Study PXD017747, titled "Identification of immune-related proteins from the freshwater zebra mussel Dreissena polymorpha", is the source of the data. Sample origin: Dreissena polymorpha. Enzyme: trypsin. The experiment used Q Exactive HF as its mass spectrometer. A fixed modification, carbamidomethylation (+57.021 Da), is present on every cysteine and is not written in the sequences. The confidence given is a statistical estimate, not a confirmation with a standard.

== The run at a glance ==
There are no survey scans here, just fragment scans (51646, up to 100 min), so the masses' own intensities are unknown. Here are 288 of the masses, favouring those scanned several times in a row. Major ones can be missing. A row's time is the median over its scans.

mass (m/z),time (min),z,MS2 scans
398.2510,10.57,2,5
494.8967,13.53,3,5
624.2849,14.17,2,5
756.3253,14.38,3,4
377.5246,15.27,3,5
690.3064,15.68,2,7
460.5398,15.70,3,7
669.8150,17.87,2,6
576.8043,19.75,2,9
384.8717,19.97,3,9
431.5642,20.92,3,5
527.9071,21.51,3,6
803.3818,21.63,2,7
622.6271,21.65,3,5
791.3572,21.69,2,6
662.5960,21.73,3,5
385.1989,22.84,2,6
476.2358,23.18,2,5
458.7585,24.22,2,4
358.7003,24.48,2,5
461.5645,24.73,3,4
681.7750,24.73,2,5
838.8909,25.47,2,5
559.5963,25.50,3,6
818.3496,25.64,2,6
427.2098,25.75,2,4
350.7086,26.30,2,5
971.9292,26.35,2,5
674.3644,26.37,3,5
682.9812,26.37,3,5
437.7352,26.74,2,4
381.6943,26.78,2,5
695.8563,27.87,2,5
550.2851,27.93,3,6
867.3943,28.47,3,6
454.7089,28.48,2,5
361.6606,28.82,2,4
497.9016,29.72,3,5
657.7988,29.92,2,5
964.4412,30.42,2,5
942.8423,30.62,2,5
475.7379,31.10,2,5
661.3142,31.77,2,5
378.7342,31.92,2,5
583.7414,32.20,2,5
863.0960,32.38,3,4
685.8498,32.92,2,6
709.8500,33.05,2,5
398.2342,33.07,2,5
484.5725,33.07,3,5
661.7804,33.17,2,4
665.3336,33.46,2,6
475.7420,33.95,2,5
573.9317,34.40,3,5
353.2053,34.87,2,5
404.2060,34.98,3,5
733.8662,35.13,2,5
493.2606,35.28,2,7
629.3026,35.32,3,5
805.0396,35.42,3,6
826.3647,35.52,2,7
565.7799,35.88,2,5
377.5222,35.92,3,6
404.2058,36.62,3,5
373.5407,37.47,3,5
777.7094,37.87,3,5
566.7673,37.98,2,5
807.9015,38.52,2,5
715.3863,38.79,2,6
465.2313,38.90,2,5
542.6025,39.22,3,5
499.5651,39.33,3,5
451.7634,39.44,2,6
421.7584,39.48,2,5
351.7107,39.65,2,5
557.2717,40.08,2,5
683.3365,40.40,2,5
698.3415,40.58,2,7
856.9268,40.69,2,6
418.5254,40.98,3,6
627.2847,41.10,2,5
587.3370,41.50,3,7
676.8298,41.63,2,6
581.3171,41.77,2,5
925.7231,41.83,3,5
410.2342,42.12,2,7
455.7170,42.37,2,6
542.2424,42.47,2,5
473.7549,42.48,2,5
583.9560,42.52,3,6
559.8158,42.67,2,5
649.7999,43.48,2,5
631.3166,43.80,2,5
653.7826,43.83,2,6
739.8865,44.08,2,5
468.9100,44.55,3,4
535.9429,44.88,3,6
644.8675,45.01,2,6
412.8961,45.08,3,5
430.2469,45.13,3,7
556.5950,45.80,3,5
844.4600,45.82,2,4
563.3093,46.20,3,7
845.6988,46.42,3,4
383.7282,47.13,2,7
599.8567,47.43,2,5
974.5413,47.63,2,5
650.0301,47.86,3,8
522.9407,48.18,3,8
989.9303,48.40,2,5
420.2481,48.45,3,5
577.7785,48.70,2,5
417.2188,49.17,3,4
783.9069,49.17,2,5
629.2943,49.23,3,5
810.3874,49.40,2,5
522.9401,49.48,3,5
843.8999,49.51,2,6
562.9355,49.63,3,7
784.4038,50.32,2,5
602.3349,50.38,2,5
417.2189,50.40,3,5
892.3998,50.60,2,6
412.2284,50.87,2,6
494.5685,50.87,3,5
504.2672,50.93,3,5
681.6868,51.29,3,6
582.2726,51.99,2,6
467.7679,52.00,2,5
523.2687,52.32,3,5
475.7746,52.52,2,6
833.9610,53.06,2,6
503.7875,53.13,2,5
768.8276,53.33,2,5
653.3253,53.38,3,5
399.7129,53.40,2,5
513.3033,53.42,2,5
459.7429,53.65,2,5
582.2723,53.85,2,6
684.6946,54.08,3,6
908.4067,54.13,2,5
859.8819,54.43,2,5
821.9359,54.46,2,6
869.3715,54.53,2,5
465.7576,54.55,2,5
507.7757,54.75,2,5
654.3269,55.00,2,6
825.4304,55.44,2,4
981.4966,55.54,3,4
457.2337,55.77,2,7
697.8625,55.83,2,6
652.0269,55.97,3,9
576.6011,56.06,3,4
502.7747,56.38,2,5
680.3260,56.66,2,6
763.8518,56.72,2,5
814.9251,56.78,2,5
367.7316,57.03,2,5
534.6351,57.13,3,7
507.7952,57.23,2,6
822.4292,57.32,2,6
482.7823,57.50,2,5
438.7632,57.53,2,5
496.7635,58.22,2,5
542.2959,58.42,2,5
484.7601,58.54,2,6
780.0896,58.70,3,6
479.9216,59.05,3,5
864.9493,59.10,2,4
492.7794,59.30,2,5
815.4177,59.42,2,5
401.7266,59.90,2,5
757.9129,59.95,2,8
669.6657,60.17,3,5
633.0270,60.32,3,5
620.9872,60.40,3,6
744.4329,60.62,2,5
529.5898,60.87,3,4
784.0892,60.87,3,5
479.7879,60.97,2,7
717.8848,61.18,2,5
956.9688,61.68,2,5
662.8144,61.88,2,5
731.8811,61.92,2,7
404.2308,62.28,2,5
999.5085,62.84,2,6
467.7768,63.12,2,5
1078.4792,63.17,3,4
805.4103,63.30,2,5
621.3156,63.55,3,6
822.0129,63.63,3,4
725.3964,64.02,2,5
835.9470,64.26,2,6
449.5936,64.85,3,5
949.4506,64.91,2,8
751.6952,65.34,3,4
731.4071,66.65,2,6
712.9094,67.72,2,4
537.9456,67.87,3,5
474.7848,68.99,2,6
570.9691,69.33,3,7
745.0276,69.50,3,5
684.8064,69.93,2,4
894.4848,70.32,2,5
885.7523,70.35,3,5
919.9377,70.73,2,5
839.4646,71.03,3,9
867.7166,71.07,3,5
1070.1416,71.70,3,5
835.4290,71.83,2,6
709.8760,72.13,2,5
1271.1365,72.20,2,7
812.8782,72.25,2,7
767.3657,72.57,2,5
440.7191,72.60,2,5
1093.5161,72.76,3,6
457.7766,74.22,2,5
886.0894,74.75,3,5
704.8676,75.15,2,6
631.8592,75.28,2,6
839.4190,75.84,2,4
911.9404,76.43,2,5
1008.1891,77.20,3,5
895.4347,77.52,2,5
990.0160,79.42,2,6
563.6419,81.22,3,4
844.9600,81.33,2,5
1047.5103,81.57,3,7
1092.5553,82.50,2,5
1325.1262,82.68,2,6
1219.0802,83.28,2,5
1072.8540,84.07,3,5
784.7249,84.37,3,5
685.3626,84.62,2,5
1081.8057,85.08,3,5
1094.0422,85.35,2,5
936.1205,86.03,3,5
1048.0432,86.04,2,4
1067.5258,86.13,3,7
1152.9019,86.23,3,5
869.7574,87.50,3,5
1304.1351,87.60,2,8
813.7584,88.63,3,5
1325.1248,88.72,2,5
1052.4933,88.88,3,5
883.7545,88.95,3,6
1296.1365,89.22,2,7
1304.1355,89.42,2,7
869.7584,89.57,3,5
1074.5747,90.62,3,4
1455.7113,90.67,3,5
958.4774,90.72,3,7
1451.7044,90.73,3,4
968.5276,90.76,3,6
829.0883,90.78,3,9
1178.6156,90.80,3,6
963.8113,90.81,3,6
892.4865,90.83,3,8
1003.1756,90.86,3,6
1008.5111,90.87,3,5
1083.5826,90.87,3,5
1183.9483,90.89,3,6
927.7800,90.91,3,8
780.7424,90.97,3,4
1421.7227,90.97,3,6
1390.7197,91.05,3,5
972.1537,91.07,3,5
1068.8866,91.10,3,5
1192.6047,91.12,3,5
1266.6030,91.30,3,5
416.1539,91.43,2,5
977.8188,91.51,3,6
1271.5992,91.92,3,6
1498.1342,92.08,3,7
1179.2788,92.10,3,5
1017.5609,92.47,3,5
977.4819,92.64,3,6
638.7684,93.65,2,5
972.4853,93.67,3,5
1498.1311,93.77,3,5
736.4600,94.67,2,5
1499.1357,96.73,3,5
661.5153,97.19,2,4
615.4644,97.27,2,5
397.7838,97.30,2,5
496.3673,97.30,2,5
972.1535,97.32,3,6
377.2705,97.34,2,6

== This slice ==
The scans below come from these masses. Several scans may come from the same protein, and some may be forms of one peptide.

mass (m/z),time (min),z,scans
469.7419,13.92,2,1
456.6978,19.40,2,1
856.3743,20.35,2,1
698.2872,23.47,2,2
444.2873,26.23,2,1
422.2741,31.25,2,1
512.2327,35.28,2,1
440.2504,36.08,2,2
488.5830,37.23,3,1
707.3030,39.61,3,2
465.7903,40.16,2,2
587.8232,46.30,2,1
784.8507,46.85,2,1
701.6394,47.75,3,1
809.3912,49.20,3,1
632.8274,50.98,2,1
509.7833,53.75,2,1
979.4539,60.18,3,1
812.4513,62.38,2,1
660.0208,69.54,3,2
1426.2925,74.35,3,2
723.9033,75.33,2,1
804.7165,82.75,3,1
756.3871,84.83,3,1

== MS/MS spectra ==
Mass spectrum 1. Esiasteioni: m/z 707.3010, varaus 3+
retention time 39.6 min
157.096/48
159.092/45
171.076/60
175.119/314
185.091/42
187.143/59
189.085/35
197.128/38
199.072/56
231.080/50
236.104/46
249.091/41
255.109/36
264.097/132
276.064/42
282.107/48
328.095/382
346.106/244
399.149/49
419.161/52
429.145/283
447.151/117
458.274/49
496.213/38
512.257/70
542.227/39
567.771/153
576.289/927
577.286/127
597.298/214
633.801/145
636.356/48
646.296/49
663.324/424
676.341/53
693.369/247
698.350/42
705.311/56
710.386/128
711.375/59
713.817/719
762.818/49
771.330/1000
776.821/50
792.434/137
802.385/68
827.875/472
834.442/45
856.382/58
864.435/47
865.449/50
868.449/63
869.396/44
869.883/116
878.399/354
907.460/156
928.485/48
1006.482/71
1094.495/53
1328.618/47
Peaks accounted for:
y1	175.119
y5	663.324
y8(2+)	512.257
y9(2+)	576.289
y10(2+)	633.801
y11(2+)	713.817
y12(2+)	771.330
y13(2+)	827.875
y14(2+)	878.399
y5-NH3	646.296
y8-NH3	1006.482
y9-NH3(2+)	567.771
y11-NH3(2+)	705.311
y12-NH3(2+)	762.818
y14-H2O(2+)	869.396
y14-NH3(2+)	869.883
b2-H2O	199.072
b3-H2O	346.106
b4-H2O	447.151
a2	189.085
internal M(+15.99)T-H2O	231.080
internal M(+15.99)T	249.091
internal DC	276.064
Best candidate: ESM(+15.99)TLDCDQGFRPYNNR isolated at M+1 (good, 90%)
From: Uncharacterized protein (DPMN_154730, A0A9D4FLN7)

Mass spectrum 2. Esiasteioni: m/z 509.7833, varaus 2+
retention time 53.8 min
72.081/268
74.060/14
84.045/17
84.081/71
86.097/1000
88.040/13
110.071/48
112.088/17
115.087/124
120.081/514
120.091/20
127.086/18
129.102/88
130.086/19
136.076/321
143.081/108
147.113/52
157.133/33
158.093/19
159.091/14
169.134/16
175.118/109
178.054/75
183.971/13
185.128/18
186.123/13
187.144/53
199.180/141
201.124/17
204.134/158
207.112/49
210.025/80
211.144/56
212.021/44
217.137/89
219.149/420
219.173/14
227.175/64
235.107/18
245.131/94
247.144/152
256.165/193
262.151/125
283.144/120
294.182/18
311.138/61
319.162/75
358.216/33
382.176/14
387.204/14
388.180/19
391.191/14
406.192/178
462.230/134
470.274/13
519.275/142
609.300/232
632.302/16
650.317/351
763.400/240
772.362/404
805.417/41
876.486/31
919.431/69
Peaks accounted for:
y1	147.113
y2	204.134
y3	319.162
y4	406.192
y5	519.275
y6	650.317
y7	763.400
y8	876.486
b2	143.081
b3	256.165
y1-H2O	129.102
y1-NH3	130.086
y2-H2O	186.123
y4-H2O	388.180
y6-H2O	632.302
a2	115.087
internal IIM	358.216
immonium K-NH3	84.081
immonium L/I	86.097
immonium D	88.040
Best candidate: AAIIMLSDGK (firm, 99%)
From: Uncharacterized protein (DPMN_154730, A0A9D4FLN7)

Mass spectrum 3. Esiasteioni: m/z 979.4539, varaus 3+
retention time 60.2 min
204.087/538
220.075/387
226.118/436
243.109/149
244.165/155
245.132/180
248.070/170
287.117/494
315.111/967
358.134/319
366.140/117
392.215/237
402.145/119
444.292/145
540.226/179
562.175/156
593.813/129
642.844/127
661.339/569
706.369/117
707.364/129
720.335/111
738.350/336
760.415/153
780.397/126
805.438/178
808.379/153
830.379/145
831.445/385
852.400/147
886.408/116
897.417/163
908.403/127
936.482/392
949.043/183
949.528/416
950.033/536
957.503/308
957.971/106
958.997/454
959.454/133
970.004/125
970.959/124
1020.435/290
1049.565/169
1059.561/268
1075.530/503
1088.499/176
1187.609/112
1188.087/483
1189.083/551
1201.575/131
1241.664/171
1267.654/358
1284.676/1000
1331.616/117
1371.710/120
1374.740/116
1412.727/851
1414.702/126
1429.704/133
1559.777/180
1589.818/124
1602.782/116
Peaks accounted for:
y4	392.215
y7	706.369
y8	805.438
y9	936.482
y10	1049.565
y11(2+)	593.813
y13	1412.727
y14	1559.777
y14(2+)	780.397
y19(2+)	1075.530
y21(2+)	1188.087
b2	248.070
b4	402.145
b5	562.175
a2	220.075
internal PGC	315.111
internal PGCPQ	540.226
internal PDYSKF	738.350
Best candidate: CSPGCPQPDYSKFPEHLMVNSISSAK (good, 90%)
From: Uncharacterized protein (DPMN_154730, A0A9D4FLN7)

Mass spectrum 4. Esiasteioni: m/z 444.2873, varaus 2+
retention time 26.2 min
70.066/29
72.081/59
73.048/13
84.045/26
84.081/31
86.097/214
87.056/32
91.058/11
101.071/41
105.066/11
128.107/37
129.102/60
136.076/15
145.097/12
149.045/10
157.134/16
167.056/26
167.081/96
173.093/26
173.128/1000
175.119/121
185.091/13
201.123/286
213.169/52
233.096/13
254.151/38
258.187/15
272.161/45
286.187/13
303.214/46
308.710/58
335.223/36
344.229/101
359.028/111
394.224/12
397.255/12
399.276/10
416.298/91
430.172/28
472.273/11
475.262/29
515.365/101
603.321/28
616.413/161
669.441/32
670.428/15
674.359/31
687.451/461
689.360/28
Peaks accounted for:
y1	175.119
y2	303.214
y3	416.298
y4	515.365
y4(2+)	258.187
y5	616.413
y5(2+)	308.710
y6	687.451
y6(2+)	344.229
b2	201.123
b3	272.161
b5	472.273
y2-NH3	286.187
y3-NH3	399.276
y6-H2O	669.441
y6-NH3	670.428
y6-H2O(2+)	335.223
b3-H2O	254.151
a2	173.128
internal AT-CO	145.097
internal AT	173.093
immonium V	72.081
immonium K-NH3	84.081
immonium L/I	86.097
Best candidate: SIATVIKR (firm, 99%)
From: Uncharacterized protein (DPMN_154730, A0A9D4FLN7)

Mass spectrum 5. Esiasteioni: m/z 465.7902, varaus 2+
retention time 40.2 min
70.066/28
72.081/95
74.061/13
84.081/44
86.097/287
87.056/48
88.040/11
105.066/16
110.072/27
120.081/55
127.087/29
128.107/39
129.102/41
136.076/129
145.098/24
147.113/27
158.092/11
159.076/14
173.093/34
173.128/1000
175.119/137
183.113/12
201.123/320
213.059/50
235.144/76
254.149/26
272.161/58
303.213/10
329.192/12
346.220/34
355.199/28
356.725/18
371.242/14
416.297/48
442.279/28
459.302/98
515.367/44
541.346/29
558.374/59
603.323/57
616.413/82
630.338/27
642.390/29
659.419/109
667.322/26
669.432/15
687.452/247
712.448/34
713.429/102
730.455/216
Compared with scan 4, this peptide measures about 43.01 Da heavier. Recurring here: that scan's b2, b3 and y1. Shifted by that mass: scan 4's y2 to 346.220, y3 to 459.302, y4 to 558.374, y5 to 659.419, y6 to 730.455.
Peaks accounted for:
y1	175.119
y2	346.220
y3	459.302
y4	558.374
y5	659.419
y6	730.455
b2	201.123
b3	272.161
y1-NH3	158.092
y2-NH3	329.192
y3-NH3	442.279
y4-NH3	541.346
y5-NH3	642.390
y6-H2O	712.448
y6-NH3	713.429
y6-H2O(2+)	356.725
b2-H2O	183.113
b3-H2O	254.149
b4-H2O	355.199
a2	173.128
internal AT-CO	145.098
internal AT	173.093
immonium V	72.081
immonium T	74.061
immonium L/I	86.097
Best candidate: SIATVIK(+43.01)R (good, 90%)
From: Uncharacterized protein (DPMN_154730, A0A9D4FLN7)

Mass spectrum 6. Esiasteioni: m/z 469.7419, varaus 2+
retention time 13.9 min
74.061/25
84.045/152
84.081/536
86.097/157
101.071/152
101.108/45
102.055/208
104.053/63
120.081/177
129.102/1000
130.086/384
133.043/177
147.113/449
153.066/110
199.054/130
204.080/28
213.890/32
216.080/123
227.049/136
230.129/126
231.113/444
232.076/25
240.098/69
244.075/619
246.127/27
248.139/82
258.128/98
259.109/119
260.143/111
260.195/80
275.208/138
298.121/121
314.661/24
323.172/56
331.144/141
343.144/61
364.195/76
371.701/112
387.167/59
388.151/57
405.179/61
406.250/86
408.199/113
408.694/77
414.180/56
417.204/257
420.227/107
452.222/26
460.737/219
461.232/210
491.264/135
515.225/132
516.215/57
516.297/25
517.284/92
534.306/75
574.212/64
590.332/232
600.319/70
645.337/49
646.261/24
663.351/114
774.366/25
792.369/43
Peaks accounted for:
y1	147.113
y2	275.208
y3	406.250
y4	534.306
y5	663.351
b3	405.179
b6	792.369
y1-H2O	129.102
y1-NH3	130.086
y4-H2O	516.297
y4-NH3	517.284
y5-H2O	645.337
y5-H2O(2+)	323.172
b2-H2O	258.128
b2-NH3	259.109
b3-H2O	387.167
b3-NH3	388.151
b4-H2O	515.225
b4-NH3	516.215
b5-H2O	646.261
b6-H2O	774.366
a1	101.071
a2	248.139
parent-H2O(2+)	460.737
parent-NH3(2+)	461.232
immonium E-H2O	84.045
immonium K-NH3	84.081
immonium K	101.108
immonium E	102.055
immonium M	104.053
immonium F	120.081
Best candidate: QFEQMKK (firm, 98%)
From: a variant or close relative of Uncharacterized protein (DPMN_154730, A0A9D4FLN7)

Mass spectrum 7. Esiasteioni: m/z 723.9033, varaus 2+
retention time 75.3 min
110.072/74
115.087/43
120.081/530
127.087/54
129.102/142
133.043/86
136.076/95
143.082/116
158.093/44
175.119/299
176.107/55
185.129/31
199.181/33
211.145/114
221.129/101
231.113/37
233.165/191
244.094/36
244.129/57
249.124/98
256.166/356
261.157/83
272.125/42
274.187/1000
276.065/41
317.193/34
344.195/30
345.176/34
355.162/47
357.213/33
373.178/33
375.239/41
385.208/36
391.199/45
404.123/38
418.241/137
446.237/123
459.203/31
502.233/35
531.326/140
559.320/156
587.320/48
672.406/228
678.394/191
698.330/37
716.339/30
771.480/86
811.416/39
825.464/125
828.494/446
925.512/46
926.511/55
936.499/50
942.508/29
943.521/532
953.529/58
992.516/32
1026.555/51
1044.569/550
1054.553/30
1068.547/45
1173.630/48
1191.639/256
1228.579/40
Peaks accounted for:
y1	175.119
y2	274.187
y4	446.237
y5	559.320
y6	672.406
y7	771.480
y8	828.494
y9	943.521
y10	1044.569
y11	1191.639
b2	143.082
b3	256.166
y1-NH3	158.093
y9-H2O	925.512
y10-H2O	1026.555
y11-H2O(2+)	587.320
a2	115.087
internal AI	185.129
internal FT-CO	221.129
internal FT-H2O	231.113
internal FT	249.124
internal S(+27.99)GV	272.125
internal S(+27.99)GVI	385.208
immonium F	120.081
Best candidate: AAIFTS(+27.99)GVIIGDVR (good, 90%)
From: Uncharacterized protein (DPMN_154730, A0A9D4FLN7)

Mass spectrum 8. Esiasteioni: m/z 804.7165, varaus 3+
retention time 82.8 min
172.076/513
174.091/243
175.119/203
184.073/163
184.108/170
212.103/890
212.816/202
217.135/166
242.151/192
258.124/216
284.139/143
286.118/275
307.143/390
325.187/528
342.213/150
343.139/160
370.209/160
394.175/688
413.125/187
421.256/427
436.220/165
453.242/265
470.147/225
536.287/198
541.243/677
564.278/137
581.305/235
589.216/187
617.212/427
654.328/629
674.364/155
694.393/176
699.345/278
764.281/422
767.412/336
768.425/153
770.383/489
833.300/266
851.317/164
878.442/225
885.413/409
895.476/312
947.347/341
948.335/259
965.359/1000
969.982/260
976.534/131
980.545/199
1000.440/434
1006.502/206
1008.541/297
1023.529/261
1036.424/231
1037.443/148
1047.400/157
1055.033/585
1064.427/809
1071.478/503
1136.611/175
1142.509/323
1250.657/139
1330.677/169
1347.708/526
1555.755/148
Peaks accounted for:
y2	307.143
y3	394.175
y4	541.243
y5	654.328
y6	767.412
b3	413.125
b4	470.147
b5	617.212
b6	764.281
b7	851.317
b8	965.359
b9	1064.427
y7-H2O	878.442
y8-H2O	1006.502
y11-H2O	1330.677
b7-H2O	833.300
b8-H2O	947.347
b8-NH3	948.335
b9-NH3	1047.400
a5	589.216
a9	1036.424
internal PNL	325.187
internal PNLQ	453.242
Best candidate: CDHGFFSNVPNLQEILFSCK (good, 90%)
From: Uncharacterized protein (DPMN_154730, A0A9D4FLN7)

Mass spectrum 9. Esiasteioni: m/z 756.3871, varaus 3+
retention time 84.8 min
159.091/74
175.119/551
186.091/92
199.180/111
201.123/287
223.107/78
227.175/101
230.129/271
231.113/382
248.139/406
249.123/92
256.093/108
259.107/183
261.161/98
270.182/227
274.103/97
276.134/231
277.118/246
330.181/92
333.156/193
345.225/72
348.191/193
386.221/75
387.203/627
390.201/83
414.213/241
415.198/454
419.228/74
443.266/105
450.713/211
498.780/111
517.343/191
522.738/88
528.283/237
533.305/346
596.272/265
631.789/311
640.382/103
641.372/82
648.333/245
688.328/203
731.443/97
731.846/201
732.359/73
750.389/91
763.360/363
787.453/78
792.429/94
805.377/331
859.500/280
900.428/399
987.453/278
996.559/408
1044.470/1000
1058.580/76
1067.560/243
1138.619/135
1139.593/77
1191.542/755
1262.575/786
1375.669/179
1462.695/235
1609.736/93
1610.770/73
Peaks accounted for:
y1	175.119
y3	345.225
y5	533.305
y6	648.333
y7	763.360
y8	900.428
y8(2+)	450.713
y9	987.453
y10	1044.470
y10(2+)	522.738
y11	1191.542
y11(2+)	596.272
y12	1262.575
y12(2+)	631.789
y13	1375.669
y13(2+)	688.328
y14	1462.695
y14(2+)	731.846
y15(2+)	805.377
b2	276.134
b3	333.156
b2-NH3	259.107
b4-H2O	414.213
b4-NH3	415.198
b5-NH3	528.283
b6-H2O	640.382
b6-NH3	641.372
b7-H2O	787.453
a2	248.139
parent-H2O(3+)	750.389
internal LL-CO	199.180
internal SI	201.123
internal LL	227.175
internal LF	261.161
internal GVL	270.182
internal LFS-H2O	330.181
internal LFS	348.191
internal FSIA	419.228
Best candidate: QFGVLLFSIAFGSHDDTSGLR (firm, 99%)
From: Uncharacterized protein (DPMN_154730, A0A9D4FLN7)

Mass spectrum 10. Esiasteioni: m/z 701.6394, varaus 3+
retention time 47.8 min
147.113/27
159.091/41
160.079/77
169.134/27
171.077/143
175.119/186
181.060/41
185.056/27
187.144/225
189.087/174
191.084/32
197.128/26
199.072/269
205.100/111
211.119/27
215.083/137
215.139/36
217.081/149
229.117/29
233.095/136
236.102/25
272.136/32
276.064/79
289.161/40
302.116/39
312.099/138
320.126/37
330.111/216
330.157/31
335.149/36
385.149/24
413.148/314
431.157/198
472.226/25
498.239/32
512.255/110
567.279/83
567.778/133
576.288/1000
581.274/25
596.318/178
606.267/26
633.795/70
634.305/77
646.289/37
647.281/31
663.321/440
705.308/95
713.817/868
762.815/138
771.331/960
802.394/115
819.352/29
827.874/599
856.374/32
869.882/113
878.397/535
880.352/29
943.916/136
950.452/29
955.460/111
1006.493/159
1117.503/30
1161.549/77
Peaks accounted for:
y1	175.119
y2	289.161
y5	663.321
y8(2+)	512.255
y9(2+)	576.288
y10(2+)	633.795
y11(2+)	713.817
y12(2+)	771.331
y13(2+)	827.874
y14(2+)	878.397
y15(2+)	943.916
b2	217.081
y2-NH3	272.136
y5-NH3	646.289
y6-NH3	802.394
y8-NH3	1006.493
y9-NH3(2+)	567.778
y11-NH3(2+)	705.308
y12-NH3(2+)	762.815
y13-NH3(2+)	819.352
y14-NH3(2+)	869.882
b2-H2O	199.072
b3-H2O	330.111
b4-H2O	431.157
a2	189.087
a3	320.126
internal TL-CO	187.144
internal TL-H2O	197.128
internal MT-CO	205.100
internal MT-H2O	215.083
internal TL	215.139
internal LD	229.117
internal MT	233.095
internal DC	276.064
Best candidate: ESMTLDCDQGFRPYNNR (firm, 99%)
From: Uncharacterized protein (DPMN_154730, A0A9D4FLN7)

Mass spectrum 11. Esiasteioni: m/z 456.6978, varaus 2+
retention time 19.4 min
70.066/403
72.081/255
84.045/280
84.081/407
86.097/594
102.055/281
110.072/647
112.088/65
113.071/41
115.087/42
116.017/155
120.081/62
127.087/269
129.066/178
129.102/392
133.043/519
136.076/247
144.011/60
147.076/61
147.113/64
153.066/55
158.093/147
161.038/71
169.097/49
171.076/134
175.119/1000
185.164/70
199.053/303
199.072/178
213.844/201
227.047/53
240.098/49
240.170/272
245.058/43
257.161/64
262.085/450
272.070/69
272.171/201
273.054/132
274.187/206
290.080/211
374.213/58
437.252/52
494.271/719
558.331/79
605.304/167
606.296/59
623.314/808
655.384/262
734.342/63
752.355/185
Peaks accounted for:
y1	175.119
y2	274.187
y3	437.252
y4	494.271
y5	623.314
y6	752.355
b2	290.080
y1-NH3	158.093
y2-NH3	257.161
y5-H2O	605.304
y6-H2O	734.342
b2-H2O	272.070
a1	133.043
a2	262.085
immonium V	72.081
immonium E-H2O	84.045
immonium E	102.055
immonium R-NH3	112.088
immonium Y	136.076
Best candidate: CEEGYVR (firm, 99%)
From: Uncharacterized protein (DPMN_154730, A0A9D4FLN7)

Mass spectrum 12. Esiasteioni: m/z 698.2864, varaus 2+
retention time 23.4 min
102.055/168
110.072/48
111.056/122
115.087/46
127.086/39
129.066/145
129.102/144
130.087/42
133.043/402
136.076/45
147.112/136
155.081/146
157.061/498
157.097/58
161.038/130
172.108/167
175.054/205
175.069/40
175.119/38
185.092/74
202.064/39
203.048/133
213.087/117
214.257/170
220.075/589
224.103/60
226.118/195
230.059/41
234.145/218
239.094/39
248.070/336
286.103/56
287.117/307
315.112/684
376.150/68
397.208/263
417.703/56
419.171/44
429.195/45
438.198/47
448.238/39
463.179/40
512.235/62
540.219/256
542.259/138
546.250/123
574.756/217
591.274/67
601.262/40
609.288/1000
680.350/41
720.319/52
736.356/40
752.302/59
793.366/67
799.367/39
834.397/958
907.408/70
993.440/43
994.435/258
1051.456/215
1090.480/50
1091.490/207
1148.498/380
Peaks accounted for:
y1	147.112
y2	234.145
y3	397.208
y4	512.235
y5	609.288
y7	834.397
y7(2+)	417.703
y8	994.435
y9	1051.456
y10	1148.498
y10(2+)	574.756
b2	248.070
y1-H2O	129.102
y1-NH3	130.087
y5-H2O	591.274
y6-NH3	720.319
b2-H2O	230.059
a1	133.043
a2	220.075
internal PG-CO	127.086
internal PG	155.081
internal SP-CO	157.097
internal SP	185.092
internal PD	213.087
internal PQ	226.118
internal PGC	315.112
internal PDY	376.150
internal PQPD	438.198
internal PDYS	463.179
internal PGCPQ	540.219
internal PQPDY	601.262
immonium Y	136.076
Best candidate: CSPGCPQPDYSK (firm, 99%)
From: Uncharacterized protein (DPMN_154730, A0A9D4FLN7)

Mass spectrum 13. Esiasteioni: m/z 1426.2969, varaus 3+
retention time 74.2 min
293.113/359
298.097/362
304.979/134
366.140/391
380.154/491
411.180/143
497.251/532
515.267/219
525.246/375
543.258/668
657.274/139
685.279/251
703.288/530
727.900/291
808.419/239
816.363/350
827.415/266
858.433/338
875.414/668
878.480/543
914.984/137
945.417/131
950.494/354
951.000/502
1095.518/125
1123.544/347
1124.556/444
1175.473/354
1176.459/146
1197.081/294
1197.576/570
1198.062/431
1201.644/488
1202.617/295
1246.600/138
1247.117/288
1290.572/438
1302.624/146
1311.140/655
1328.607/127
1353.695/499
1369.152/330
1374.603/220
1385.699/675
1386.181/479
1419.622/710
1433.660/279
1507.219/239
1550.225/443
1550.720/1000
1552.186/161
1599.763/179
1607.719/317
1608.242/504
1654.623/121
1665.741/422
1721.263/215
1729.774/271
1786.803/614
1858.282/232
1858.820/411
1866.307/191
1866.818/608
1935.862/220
Peaks accounted for:
y8	878.480
y11	1201.644
y13(2+)	727.900
y15(2+)	858.433
y16(2+)	914.984
y17(2+)	950.494
y20(2+)	1123.544
y21(2+)	1197.081
y22(2+)	1246.600
y23(2+)	1311.140
y27(2+)	1550.225
y28(2+)	1607.719
y30(2+)	1729.774
y32(2+)	1866.307
b2	293.113
b4	543.258
b5	703.288
b6	816.363
b7	945.417
b9	1175.473
y23-NH3(2+)	1302.624
y30-NH3(2+)	1721.263
b4-H2O	525.246
b5-H2O	685.279
parent-NH3(3+)	1419.622
internal LHC	411.180
y17(2+) M+1	951.000
y21(2+) M+1	1197.576
y27(2+) M+1	1550.720
y32(2+) M+1	1866.818
Best candidate: EYLHCLEDDSFEDEVFGCEAITCPRPPEPLHGGLER isolated at M+3 (good, 90%)
From: Uncharacterized protein (DPMN_154730, A0A9D4FLN7)

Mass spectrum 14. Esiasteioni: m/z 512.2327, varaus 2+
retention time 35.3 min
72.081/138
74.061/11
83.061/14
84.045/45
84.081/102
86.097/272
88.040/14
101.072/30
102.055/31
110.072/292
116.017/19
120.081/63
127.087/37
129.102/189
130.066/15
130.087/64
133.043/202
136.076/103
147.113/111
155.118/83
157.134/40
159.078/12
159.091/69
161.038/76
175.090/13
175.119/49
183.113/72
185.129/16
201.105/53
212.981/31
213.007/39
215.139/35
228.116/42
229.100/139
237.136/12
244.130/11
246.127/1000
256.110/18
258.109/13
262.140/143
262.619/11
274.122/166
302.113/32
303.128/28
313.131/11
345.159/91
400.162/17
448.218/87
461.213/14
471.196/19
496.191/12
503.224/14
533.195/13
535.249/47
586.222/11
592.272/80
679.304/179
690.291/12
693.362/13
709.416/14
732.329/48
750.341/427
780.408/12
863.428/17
Peaks accounted for:
y1	147.113
y2	262.140
y3	448.218
y4	535.249
y5	592.272
y6	679.304
y7	750.341
y8	863.428
b2	274.122
b3	345.159
y1-H2O	129.102
y1-NH3	130.087
y2-H2O	244.130
y7-H2O	732.329
b2-H2O	256.110
a1	133.043
a2	246.127
parent-H2O(2+)	503.224
internal LA-CO	157.134
internal AS	159.078
internal LA	185.129
internal WD	302.113
internal ASGS	303.128
immonium K-NH3	84.081
immonium L/I	86.097
immonium D	88.040
immonium W	159.091
Best candidate: CLASGSWDK (firm, 99%)
From: Uncharacterized protein (DPMN_154730, A0A9D4FLN7)

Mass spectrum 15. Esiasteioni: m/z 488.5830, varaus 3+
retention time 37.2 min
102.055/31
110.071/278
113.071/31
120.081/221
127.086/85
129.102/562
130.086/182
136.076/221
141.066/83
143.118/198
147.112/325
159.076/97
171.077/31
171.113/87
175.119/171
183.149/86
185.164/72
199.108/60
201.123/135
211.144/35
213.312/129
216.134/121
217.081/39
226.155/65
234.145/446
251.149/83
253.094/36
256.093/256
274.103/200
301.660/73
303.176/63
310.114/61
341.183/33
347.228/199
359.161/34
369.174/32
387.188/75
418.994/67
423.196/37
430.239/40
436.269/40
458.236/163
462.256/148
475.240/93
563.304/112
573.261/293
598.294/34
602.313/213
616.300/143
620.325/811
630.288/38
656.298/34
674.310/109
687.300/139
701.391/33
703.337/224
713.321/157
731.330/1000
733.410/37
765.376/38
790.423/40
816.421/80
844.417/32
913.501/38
Peaks accounted for:
y1	147.112
y2	234.145
y3	347.228
y4	462.256
y5	563.304
y6	620.325
y7	733.410
y8	790.423
b4	458.236
b5	573.261
b6	674.310
b7	731.330
b8	844.417
y1-H2O	129.102
y1-NH3	130.086
y2-H2O	216.134
y6-H2O	602.313
y6-H2O(2+)	301.660
b6-H2O	656.298
b7-H2O	713.321
a4	430.239
a7	703.337
a8	816.421
internal TG-H2O	141.066
internal GL-CO	143.118
internal TG	159.076
internal GL	171.113
internal IS	201.123
internal DT	217.081
internal DTG-H2O	256.093
internal DTG	274.103
internal DTGL	387.188
Best candidate: DSRVDTGLGTDISK (firm, 99%)
From: Uncharacterized protein (DPMN_154730, A0A9D4FLN7)

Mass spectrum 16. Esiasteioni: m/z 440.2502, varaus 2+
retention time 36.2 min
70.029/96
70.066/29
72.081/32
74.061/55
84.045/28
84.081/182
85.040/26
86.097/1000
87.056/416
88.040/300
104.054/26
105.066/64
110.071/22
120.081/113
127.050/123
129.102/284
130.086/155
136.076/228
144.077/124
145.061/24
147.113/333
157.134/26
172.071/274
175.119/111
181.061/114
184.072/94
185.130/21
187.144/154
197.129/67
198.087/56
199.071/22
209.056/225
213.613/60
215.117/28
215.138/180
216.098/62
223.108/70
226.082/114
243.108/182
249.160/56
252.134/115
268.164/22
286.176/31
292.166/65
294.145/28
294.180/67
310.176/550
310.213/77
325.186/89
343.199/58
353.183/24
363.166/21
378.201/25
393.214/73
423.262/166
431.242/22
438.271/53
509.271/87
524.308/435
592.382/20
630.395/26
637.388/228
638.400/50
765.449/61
Peaks accounted for:
y1	147.113
y2	310.176
y3	423.262
y4	524.308
y5	637.388
y7	765.449
b2	172.071
b3	243.108
y1-H2O	129.102
y1-NH3	130.086
y2-H2O	292.166
b3-NH3	226.082
a1	87.056
a2	144.077
parent-H2O(2+)	431.242
internal AI-CO	157.134
internal AI	185.130
internal IT-CO	187.144
internal IT-H2O	197.129
internal IT	215.138
internal AIT-H2O	268.164
internal AIT	286.176
internal GAIT	343.199
internal TIY	378.201
immonium T	74.061
immonium K-NH3	84.081
immonium L/I	86.097
immonium Y	136.076
Best candidate: NGAITIYK (firm, 99%)
From: Uncharacterized protein (DPMN_154730, A0A9D4FLN7)

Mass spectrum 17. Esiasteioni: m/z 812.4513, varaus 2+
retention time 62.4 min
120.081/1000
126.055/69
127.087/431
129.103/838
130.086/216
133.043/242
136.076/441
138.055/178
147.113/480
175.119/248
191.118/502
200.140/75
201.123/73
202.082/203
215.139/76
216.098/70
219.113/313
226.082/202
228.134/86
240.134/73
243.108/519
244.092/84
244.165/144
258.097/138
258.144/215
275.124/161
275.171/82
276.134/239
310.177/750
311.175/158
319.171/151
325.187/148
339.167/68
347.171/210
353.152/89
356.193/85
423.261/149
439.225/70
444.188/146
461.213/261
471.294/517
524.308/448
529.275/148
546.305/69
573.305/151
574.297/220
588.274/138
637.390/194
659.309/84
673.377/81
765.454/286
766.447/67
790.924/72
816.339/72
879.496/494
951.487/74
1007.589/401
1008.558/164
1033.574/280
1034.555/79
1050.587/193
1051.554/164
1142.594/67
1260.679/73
Compared with scan 16, the neutral mass is about 744.40 Da heavier. Shared peaks include that scan's y1, y2, y3, y4, y5 and y7.
Peaks accounted for:
y1	147.113
y2	310.177
y3	423.261
y4	524.308
y5	637.390
y7	765.454
y8	879.496
y9	1050.587
b2	219.113
b3	347.171
b4	461.213
b5	574.297
y1-H2O	129.103
y1-NH3	130.086
y9-NH3	1033.574
y11-NH3	1260.679
b4-NH3	444.188
a2	191.118
a5	546.305
internal NI-CO	200.140
internal IT	215.139
internal NI	228.134
internal QN	243.108
internal FQ	276.134
internal QNI	356.193
immonium F	120.081
immonium Y	136.076
Best candidate: AFQNIK(+43.01)NGAITIYK (good, 90%)
From: Uncharacterized protein (DPMN_154730, A0A9D4FLN7)

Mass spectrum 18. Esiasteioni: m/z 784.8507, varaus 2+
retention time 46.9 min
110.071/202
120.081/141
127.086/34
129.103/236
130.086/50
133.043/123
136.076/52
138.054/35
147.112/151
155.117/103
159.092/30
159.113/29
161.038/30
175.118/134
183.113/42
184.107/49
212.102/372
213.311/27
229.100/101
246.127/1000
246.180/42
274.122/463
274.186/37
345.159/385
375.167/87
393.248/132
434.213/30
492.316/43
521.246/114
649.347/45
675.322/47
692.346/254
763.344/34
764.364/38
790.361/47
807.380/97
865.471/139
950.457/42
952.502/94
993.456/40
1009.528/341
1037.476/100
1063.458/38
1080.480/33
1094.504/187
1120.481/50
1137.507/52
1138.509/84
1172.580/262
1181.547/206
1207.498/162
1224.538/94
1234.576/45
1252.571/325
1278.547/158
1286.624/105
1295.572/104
Compared with scan 14, this peptide measures about 545.24 Da heavier. Shared peaks include scan 14's b2 and b3. Moved by the same mass: scan 14's y1 to 692.346 (y5 here), y2 to 807.380 (y6 here), y3 to 993.456 (y7 here), y4 to 1080.480 (y8 here), y5 to 1137.507 (y9 here).
Peaks accounted for:
y1	175.118
y2	274.186
y3	434.213
y4	521.246
y5	692.346
y6	807.380
y7	993.456
y8	1080.480
y9	1137.507
y10	1224.538
y11	1295.572
b2	274.122
b3	345.159
y5-NH3	675.322
y6-NH3	790.361
y8-NH3	1063.458
y9-NH3	1120.481
y10-NH3	1207.498
y11-NH3	1278.547
a1	133.043
a2	246.127
immonium W	159.092
Best candidate: CLASGSWDK(+43.01)SCVR (good, 90%)
From: Uncharacterized protein (DPMN_154730, A0A9D4FLN7)

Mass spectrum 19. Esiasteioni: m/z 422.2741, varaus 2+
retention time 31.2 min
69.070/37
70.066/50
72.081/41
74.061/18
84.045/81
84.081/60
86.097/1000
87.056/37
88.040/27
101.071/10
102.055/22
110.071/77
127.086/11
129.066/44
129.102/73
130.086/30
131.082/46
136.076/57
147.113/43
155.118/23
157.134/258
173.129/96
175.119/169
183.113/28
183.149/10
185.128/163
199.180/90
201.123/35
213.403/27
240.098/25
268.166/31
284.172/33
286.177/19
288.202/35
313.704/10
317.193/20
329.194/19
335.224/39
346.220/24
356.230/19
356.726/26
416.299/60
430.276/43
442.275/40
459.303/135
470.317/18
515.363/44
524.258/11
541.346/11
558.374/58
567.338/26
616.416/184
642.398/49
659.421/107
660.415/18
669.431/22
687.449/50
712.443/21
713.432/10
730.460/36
Relative to scan 5, this peptide measures about 87.03 Da lighter. Recurring here: that scan's y1, y2, y3, y4, y5 and y6. Shifted by that mass: that scan's b3 to 185.128 (b2 here).
Peaks accounted for:
y1	175.119
y2	346.220
y3	459.303
y4	558.374
y5	659.421
y6	730.460
b2	185.128
b3	286.177
b6	669.431
b6(2+)	335.224
y2-NH3	329.194
y3-NH3	442.275
y4-NH3	541.346
y5-NH3	642.398
y6-H2O	712.443
y6-NH3	713.432
y6-H2O(2+)	356.726
b3-H2O	268.166
a2	157.134
internal TV-CO	173.129
internal TV-H2O	183.113
internal TV	201.123
immonium V	72.081
immonium T	74.061
immonium L/I	86.097
Best candidate: IATVIK(+43.01)R (good, 90%)
From: Uncharacterized protein (DPMN_154730, A0A9D4FLN7)

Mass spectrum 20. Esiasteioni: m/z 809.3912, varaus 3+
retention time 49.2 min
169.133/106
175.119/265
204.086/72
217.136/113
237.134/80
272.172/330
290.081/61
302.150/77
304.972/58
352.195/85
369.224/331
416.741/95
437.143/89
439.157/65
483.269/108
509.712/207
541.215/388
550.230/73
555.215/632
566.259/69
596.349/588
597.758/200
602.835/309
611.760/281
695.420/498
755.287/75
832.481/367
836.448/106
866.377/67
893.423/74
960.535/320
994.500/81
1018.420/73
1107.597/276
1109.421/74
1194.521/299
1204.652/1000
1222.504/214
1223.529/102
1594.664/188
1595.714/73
Peaks accounted for:
y1	175.119
y2	272.172
y3	369.224
y4	483.269
y5	596.349
y6	695.420
y7	832.481
y7(2+)	416.741
y9	960.535
y10	1107.597
y11	1204.652
y11(2+)	602.835
y15(2+)	836.448
y17(2+)	994.500
b4	439.157
b6	755.287
b9	1109.421
b9(2+)	555.215
b10	1222.504
b10(2+)	611.760
b14	1594.664
b15(2+)	866.377
y3-NH3	352.195
internal HV	237.134
internal PFG	302.150
Best candidate: ADDHCRPPCIPFGAHVINPPR (firm, 99%)
From: Uncharacterized protein (DPMN_154730, A0A9D4FLN7)

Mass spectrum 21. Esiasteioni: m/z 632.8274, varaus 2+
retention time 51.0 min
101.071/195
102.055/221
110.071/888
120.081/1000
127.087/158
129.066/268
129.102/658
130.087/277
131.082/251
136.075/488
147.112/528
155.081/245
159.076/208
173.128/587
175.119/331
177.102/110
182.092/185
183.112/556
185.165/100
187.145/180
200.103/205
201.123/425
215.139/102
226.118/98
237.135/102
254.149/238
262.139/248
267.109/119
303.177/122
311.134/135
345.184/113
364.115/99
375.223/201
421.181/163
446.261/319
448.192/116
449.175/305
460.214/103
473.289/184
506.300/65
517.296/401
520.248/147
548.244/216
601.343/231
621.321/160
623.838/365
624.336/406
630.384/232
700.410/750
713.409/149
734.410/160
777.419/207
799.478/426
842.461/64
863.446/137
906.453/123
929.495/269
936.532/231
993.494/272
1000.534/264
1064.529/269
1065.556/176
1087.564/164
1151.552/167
Peaks accounted for:
y1	147.112
y2	262.139
y3	375.223
y4	446.261
y5	517.296
y6	630.384
y7	777.419
y8	906.453
y9	993.494
y10	1064.529
y11	1151.552
b2	201.123
y1-H2O	129.102
y1-NH3	130.087
y8-CH4SO	842.461
y9-CH4SO	929.495
y10-CH4SO	1000.534
y11-CH4SO	1087.564
b2-H2O	183.112
b3-H2O	254.149
a2	173.128
internal SEM(+15.99)	364.115
immonium E	102.055
Best candidate: LSASEM(+15.99)IAALN(+0.98)K (firm, 99%)
From: Uncharacterized protein (DPMN_154730, A0A9D4FLN7)

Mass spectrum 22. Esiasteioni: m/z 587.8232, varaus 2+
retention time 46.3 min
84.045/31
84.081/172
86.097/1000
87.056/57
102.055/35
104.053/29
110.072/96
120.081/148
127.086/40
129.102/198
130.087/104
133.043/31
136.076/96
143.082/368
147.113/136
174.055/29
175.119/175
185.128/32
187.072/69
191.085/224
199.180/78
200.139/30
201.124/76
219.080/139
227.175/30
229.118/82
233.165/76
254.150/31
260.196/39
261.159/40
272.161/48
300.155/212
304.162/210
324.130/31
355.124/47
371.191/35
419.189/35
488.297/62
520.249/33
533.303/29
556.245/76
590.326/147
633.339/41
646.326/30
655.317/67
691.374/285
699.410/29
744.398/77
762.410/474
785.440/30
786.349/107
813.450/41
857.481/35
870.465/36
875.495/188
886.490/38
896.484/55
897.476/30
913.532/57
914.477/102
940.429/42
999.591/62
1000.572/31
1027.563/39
Peaks accounted for:
y1	175.119
y5	533.303
y6	590.326
y7	691.374
y8	762.410
y9	875.495
b2	187.072
b3	300.155
y8-H2O	744.398
y9-H2O	857.481
a3	272.161
internal IA	185.128
internal II-CO	199.180
internal DI-CO	201.124
internal II	227.175
internal DI	229.118
immonium L/I	86.097
Best candidate: ADIIATGTSGIR (firm, 99%)
From: Uncharacterized protein (DPMN_154730, A0A9D4FLN7)

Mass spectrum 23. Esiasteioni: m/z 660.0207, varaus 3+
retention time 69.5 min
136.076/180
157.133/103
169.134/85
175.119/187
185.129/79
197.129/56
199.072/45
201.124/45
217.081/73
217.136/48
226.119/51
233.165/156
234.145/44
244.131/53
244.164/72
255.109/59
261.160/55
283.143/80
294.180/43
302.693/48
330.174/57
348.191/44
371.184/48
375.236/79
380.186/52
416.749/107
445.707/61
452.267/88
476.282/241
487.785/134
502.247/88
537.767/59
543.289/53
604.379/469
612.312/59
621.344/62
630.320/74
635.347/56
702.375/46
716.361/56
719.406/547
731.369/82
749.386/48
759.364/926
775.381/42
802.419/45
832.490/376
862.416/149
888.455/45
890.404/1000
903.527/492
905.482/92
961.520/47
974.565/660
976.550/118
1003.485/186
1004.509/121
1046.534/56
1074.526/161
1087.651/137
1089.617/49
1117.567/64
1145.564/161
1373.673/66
Peaks accounted for:
y1	175.119
y3	375.236
y4	476.282
y5	604.379
y5(2+)	302.693
y6	719.406
y7	832.490
y7(2+)	416.749
y8	903.527
y8(2+)	452.267
y9	974.565
y9(2+)	487.785
y10	1087.651
y17(3+)	621.344
b5	543.289
b6	630.320
b7	759.364
b7(2+)	380.186
b8	890.404
b8(2+)	445.707
b9	1003.485
b9(2+)	502.247
b10	1074.526
b10(2+)	537.767
b11	1145.564
b13	1373.673
y5-NH3(2+)	294.180
y6-NH3	702.375
b2-NH3	255.109
b6-H2O	612.312
b7-H2O(2+)	371.184
a7	731.369
a10	1046.534
a11	1117.567
internal IA-CO	157.133
internal IA	185.129
internal SE-H2O	199.072
internal LS	201.124
internal SE	217.081
internal N(+0.98)K	244.131
Best candidate: DRLSASEMIAALN(+0.98)KTSLR isolated at M+1 (good, 90%)
From: Uncharacterized protein (DPMN_154730, A0A9D4FLN7)

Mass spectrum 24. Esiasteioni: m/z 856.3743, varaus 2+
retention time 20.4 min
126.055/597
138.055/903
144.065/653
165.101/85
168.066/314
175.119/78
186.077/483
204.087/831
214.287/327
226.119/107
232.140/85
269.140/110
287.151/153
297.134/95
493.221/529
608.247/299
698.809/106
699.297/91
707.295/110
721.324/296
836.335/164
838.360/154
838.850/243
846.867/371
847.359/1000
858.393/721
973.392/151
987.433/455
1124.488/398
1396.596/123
Peaks accounted for:
y1	175.119
y2	232.140
y4	493.221
y5	608.247
y6	721.324
y7	858.393
y8	987.433
y9	1124.488
y12(2+)	699.297
b2-H2O	297.134
b6-H2O	707.295
b7-H2O	836.335
b8-H2O	973.392
a2	287.151
parent-H2O(2+)	847.359
Best candidate: QWSGEHEHIDCTGR (good, 90%)
From: Uncharacterized protein (DPMN_154730, A0A9D4FLN7)

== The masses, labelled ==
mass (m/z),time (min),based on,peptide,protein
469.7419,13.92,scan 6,QFEQMKK,a variant or close relative of Uncharacterized protein (A0A9D4FLN7)
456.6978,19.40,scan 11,CEEGYVR,Uncharacterized protein (A0A9D4FLN7)
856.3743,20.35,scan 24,QWSGEHEHIDCTGR,Uncharacterized protein (A0A9D4FLN7)
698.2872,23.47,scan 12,CSPGCPQPDYSK,Uncharacterized protein (A0A9D4FLN7)
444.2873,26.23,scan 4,SIATVIKR,Uncharacterized protein (A0A9D4FLN7)
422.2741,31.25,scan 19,IATVIK(+43.01)R,Uncharacterized protein (A0A9D4FLN7)
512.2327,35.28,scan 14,CLASGSWDK,Uncharacterized protein (A0A9D4FLN7)
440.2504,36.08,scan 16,NGAITIYK,Uncharacterized protein (A0A9D4FLN7)
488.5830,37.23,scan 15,DSRVDTGLGTDISK,Uncharacterized protein (A0A9D4FLN7)
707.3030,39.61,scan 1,ESM(+15.99)TLDCDQGFRPYNNR isolated at M+1,Uncharacterized protein (A0A9D4FLN7)
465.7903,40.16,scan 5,SIATVIK(+43.01)R,Uncharacterized protein (A0A9D4FLN7)
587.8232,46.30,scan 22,ADIIATGTSGIR,Uncharacterized protein (A0A9D4FLN7)
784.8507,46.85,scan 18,CLASGSWDK(+43.01)SCVR,Uncharacterized protein (A0A9D4FLN7)
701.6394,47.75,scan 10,ESMTLDCDQGFRPYNNR,Uncharacterized protein (A0A9D4FLN7)
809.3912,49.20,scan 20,ADDHCRPPCIPFGAHVINPPR,Uncharacterized protein (A0A9D4FLN7)
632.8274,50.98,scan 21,LSASEM(+15.99)IAALN(+0.98)K,Uncharacterized protein (A0A9D4FLN7)
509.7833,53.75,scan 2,AAIIMLSDGK,Uncharacterized protein (A0A9D4FLN7)
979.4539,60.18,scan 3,CSPGCPQPDYSKFPEHLMVNSISSAK,Uncharacterized protein (A0A9D4FLN7)
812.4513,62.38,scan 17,AFQNIK(+43.01)NGAITIYK,Uncharacterized protein (A0A9D4FLN7)
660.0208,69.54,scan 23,DRLSASEMIAALN(+0.98)KTSLR isolated at M+1,Uncharacterized protein (A0A9D4FLN7)
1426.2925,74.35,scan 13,EYLHCLEDDSFEDEVFGCEAITCPRPPEPLHGGLER isolated at M+3,Uncharacterized protein (A0A9D4FLN7)
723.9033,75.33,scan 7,AAIFTS(+27.99)GVIIGDVR,Uncharacterized protein (A0A9D4FLN7)
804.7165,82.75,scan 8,CDHGFFSNVPNLQEILFSCK,Uncharacterized protein (A0A9D4FLN7)
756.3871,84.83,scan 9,QFGVLLFSIAFGSHDDTSGLR,Uncharacterized protein (A0A9D4FLN7)

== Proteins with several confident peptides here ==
- Scans 1, 2, 3, 4, 5, 6, 7, 8, 9, 10, 11, 12, 13, 14, 15, 16, 17, 18, 19, 20, 21, 22, 23 and 24: 22 peptides of Uncharacterized protein (DPMN_154730, A0A9D4FLN7) or of its close relatives.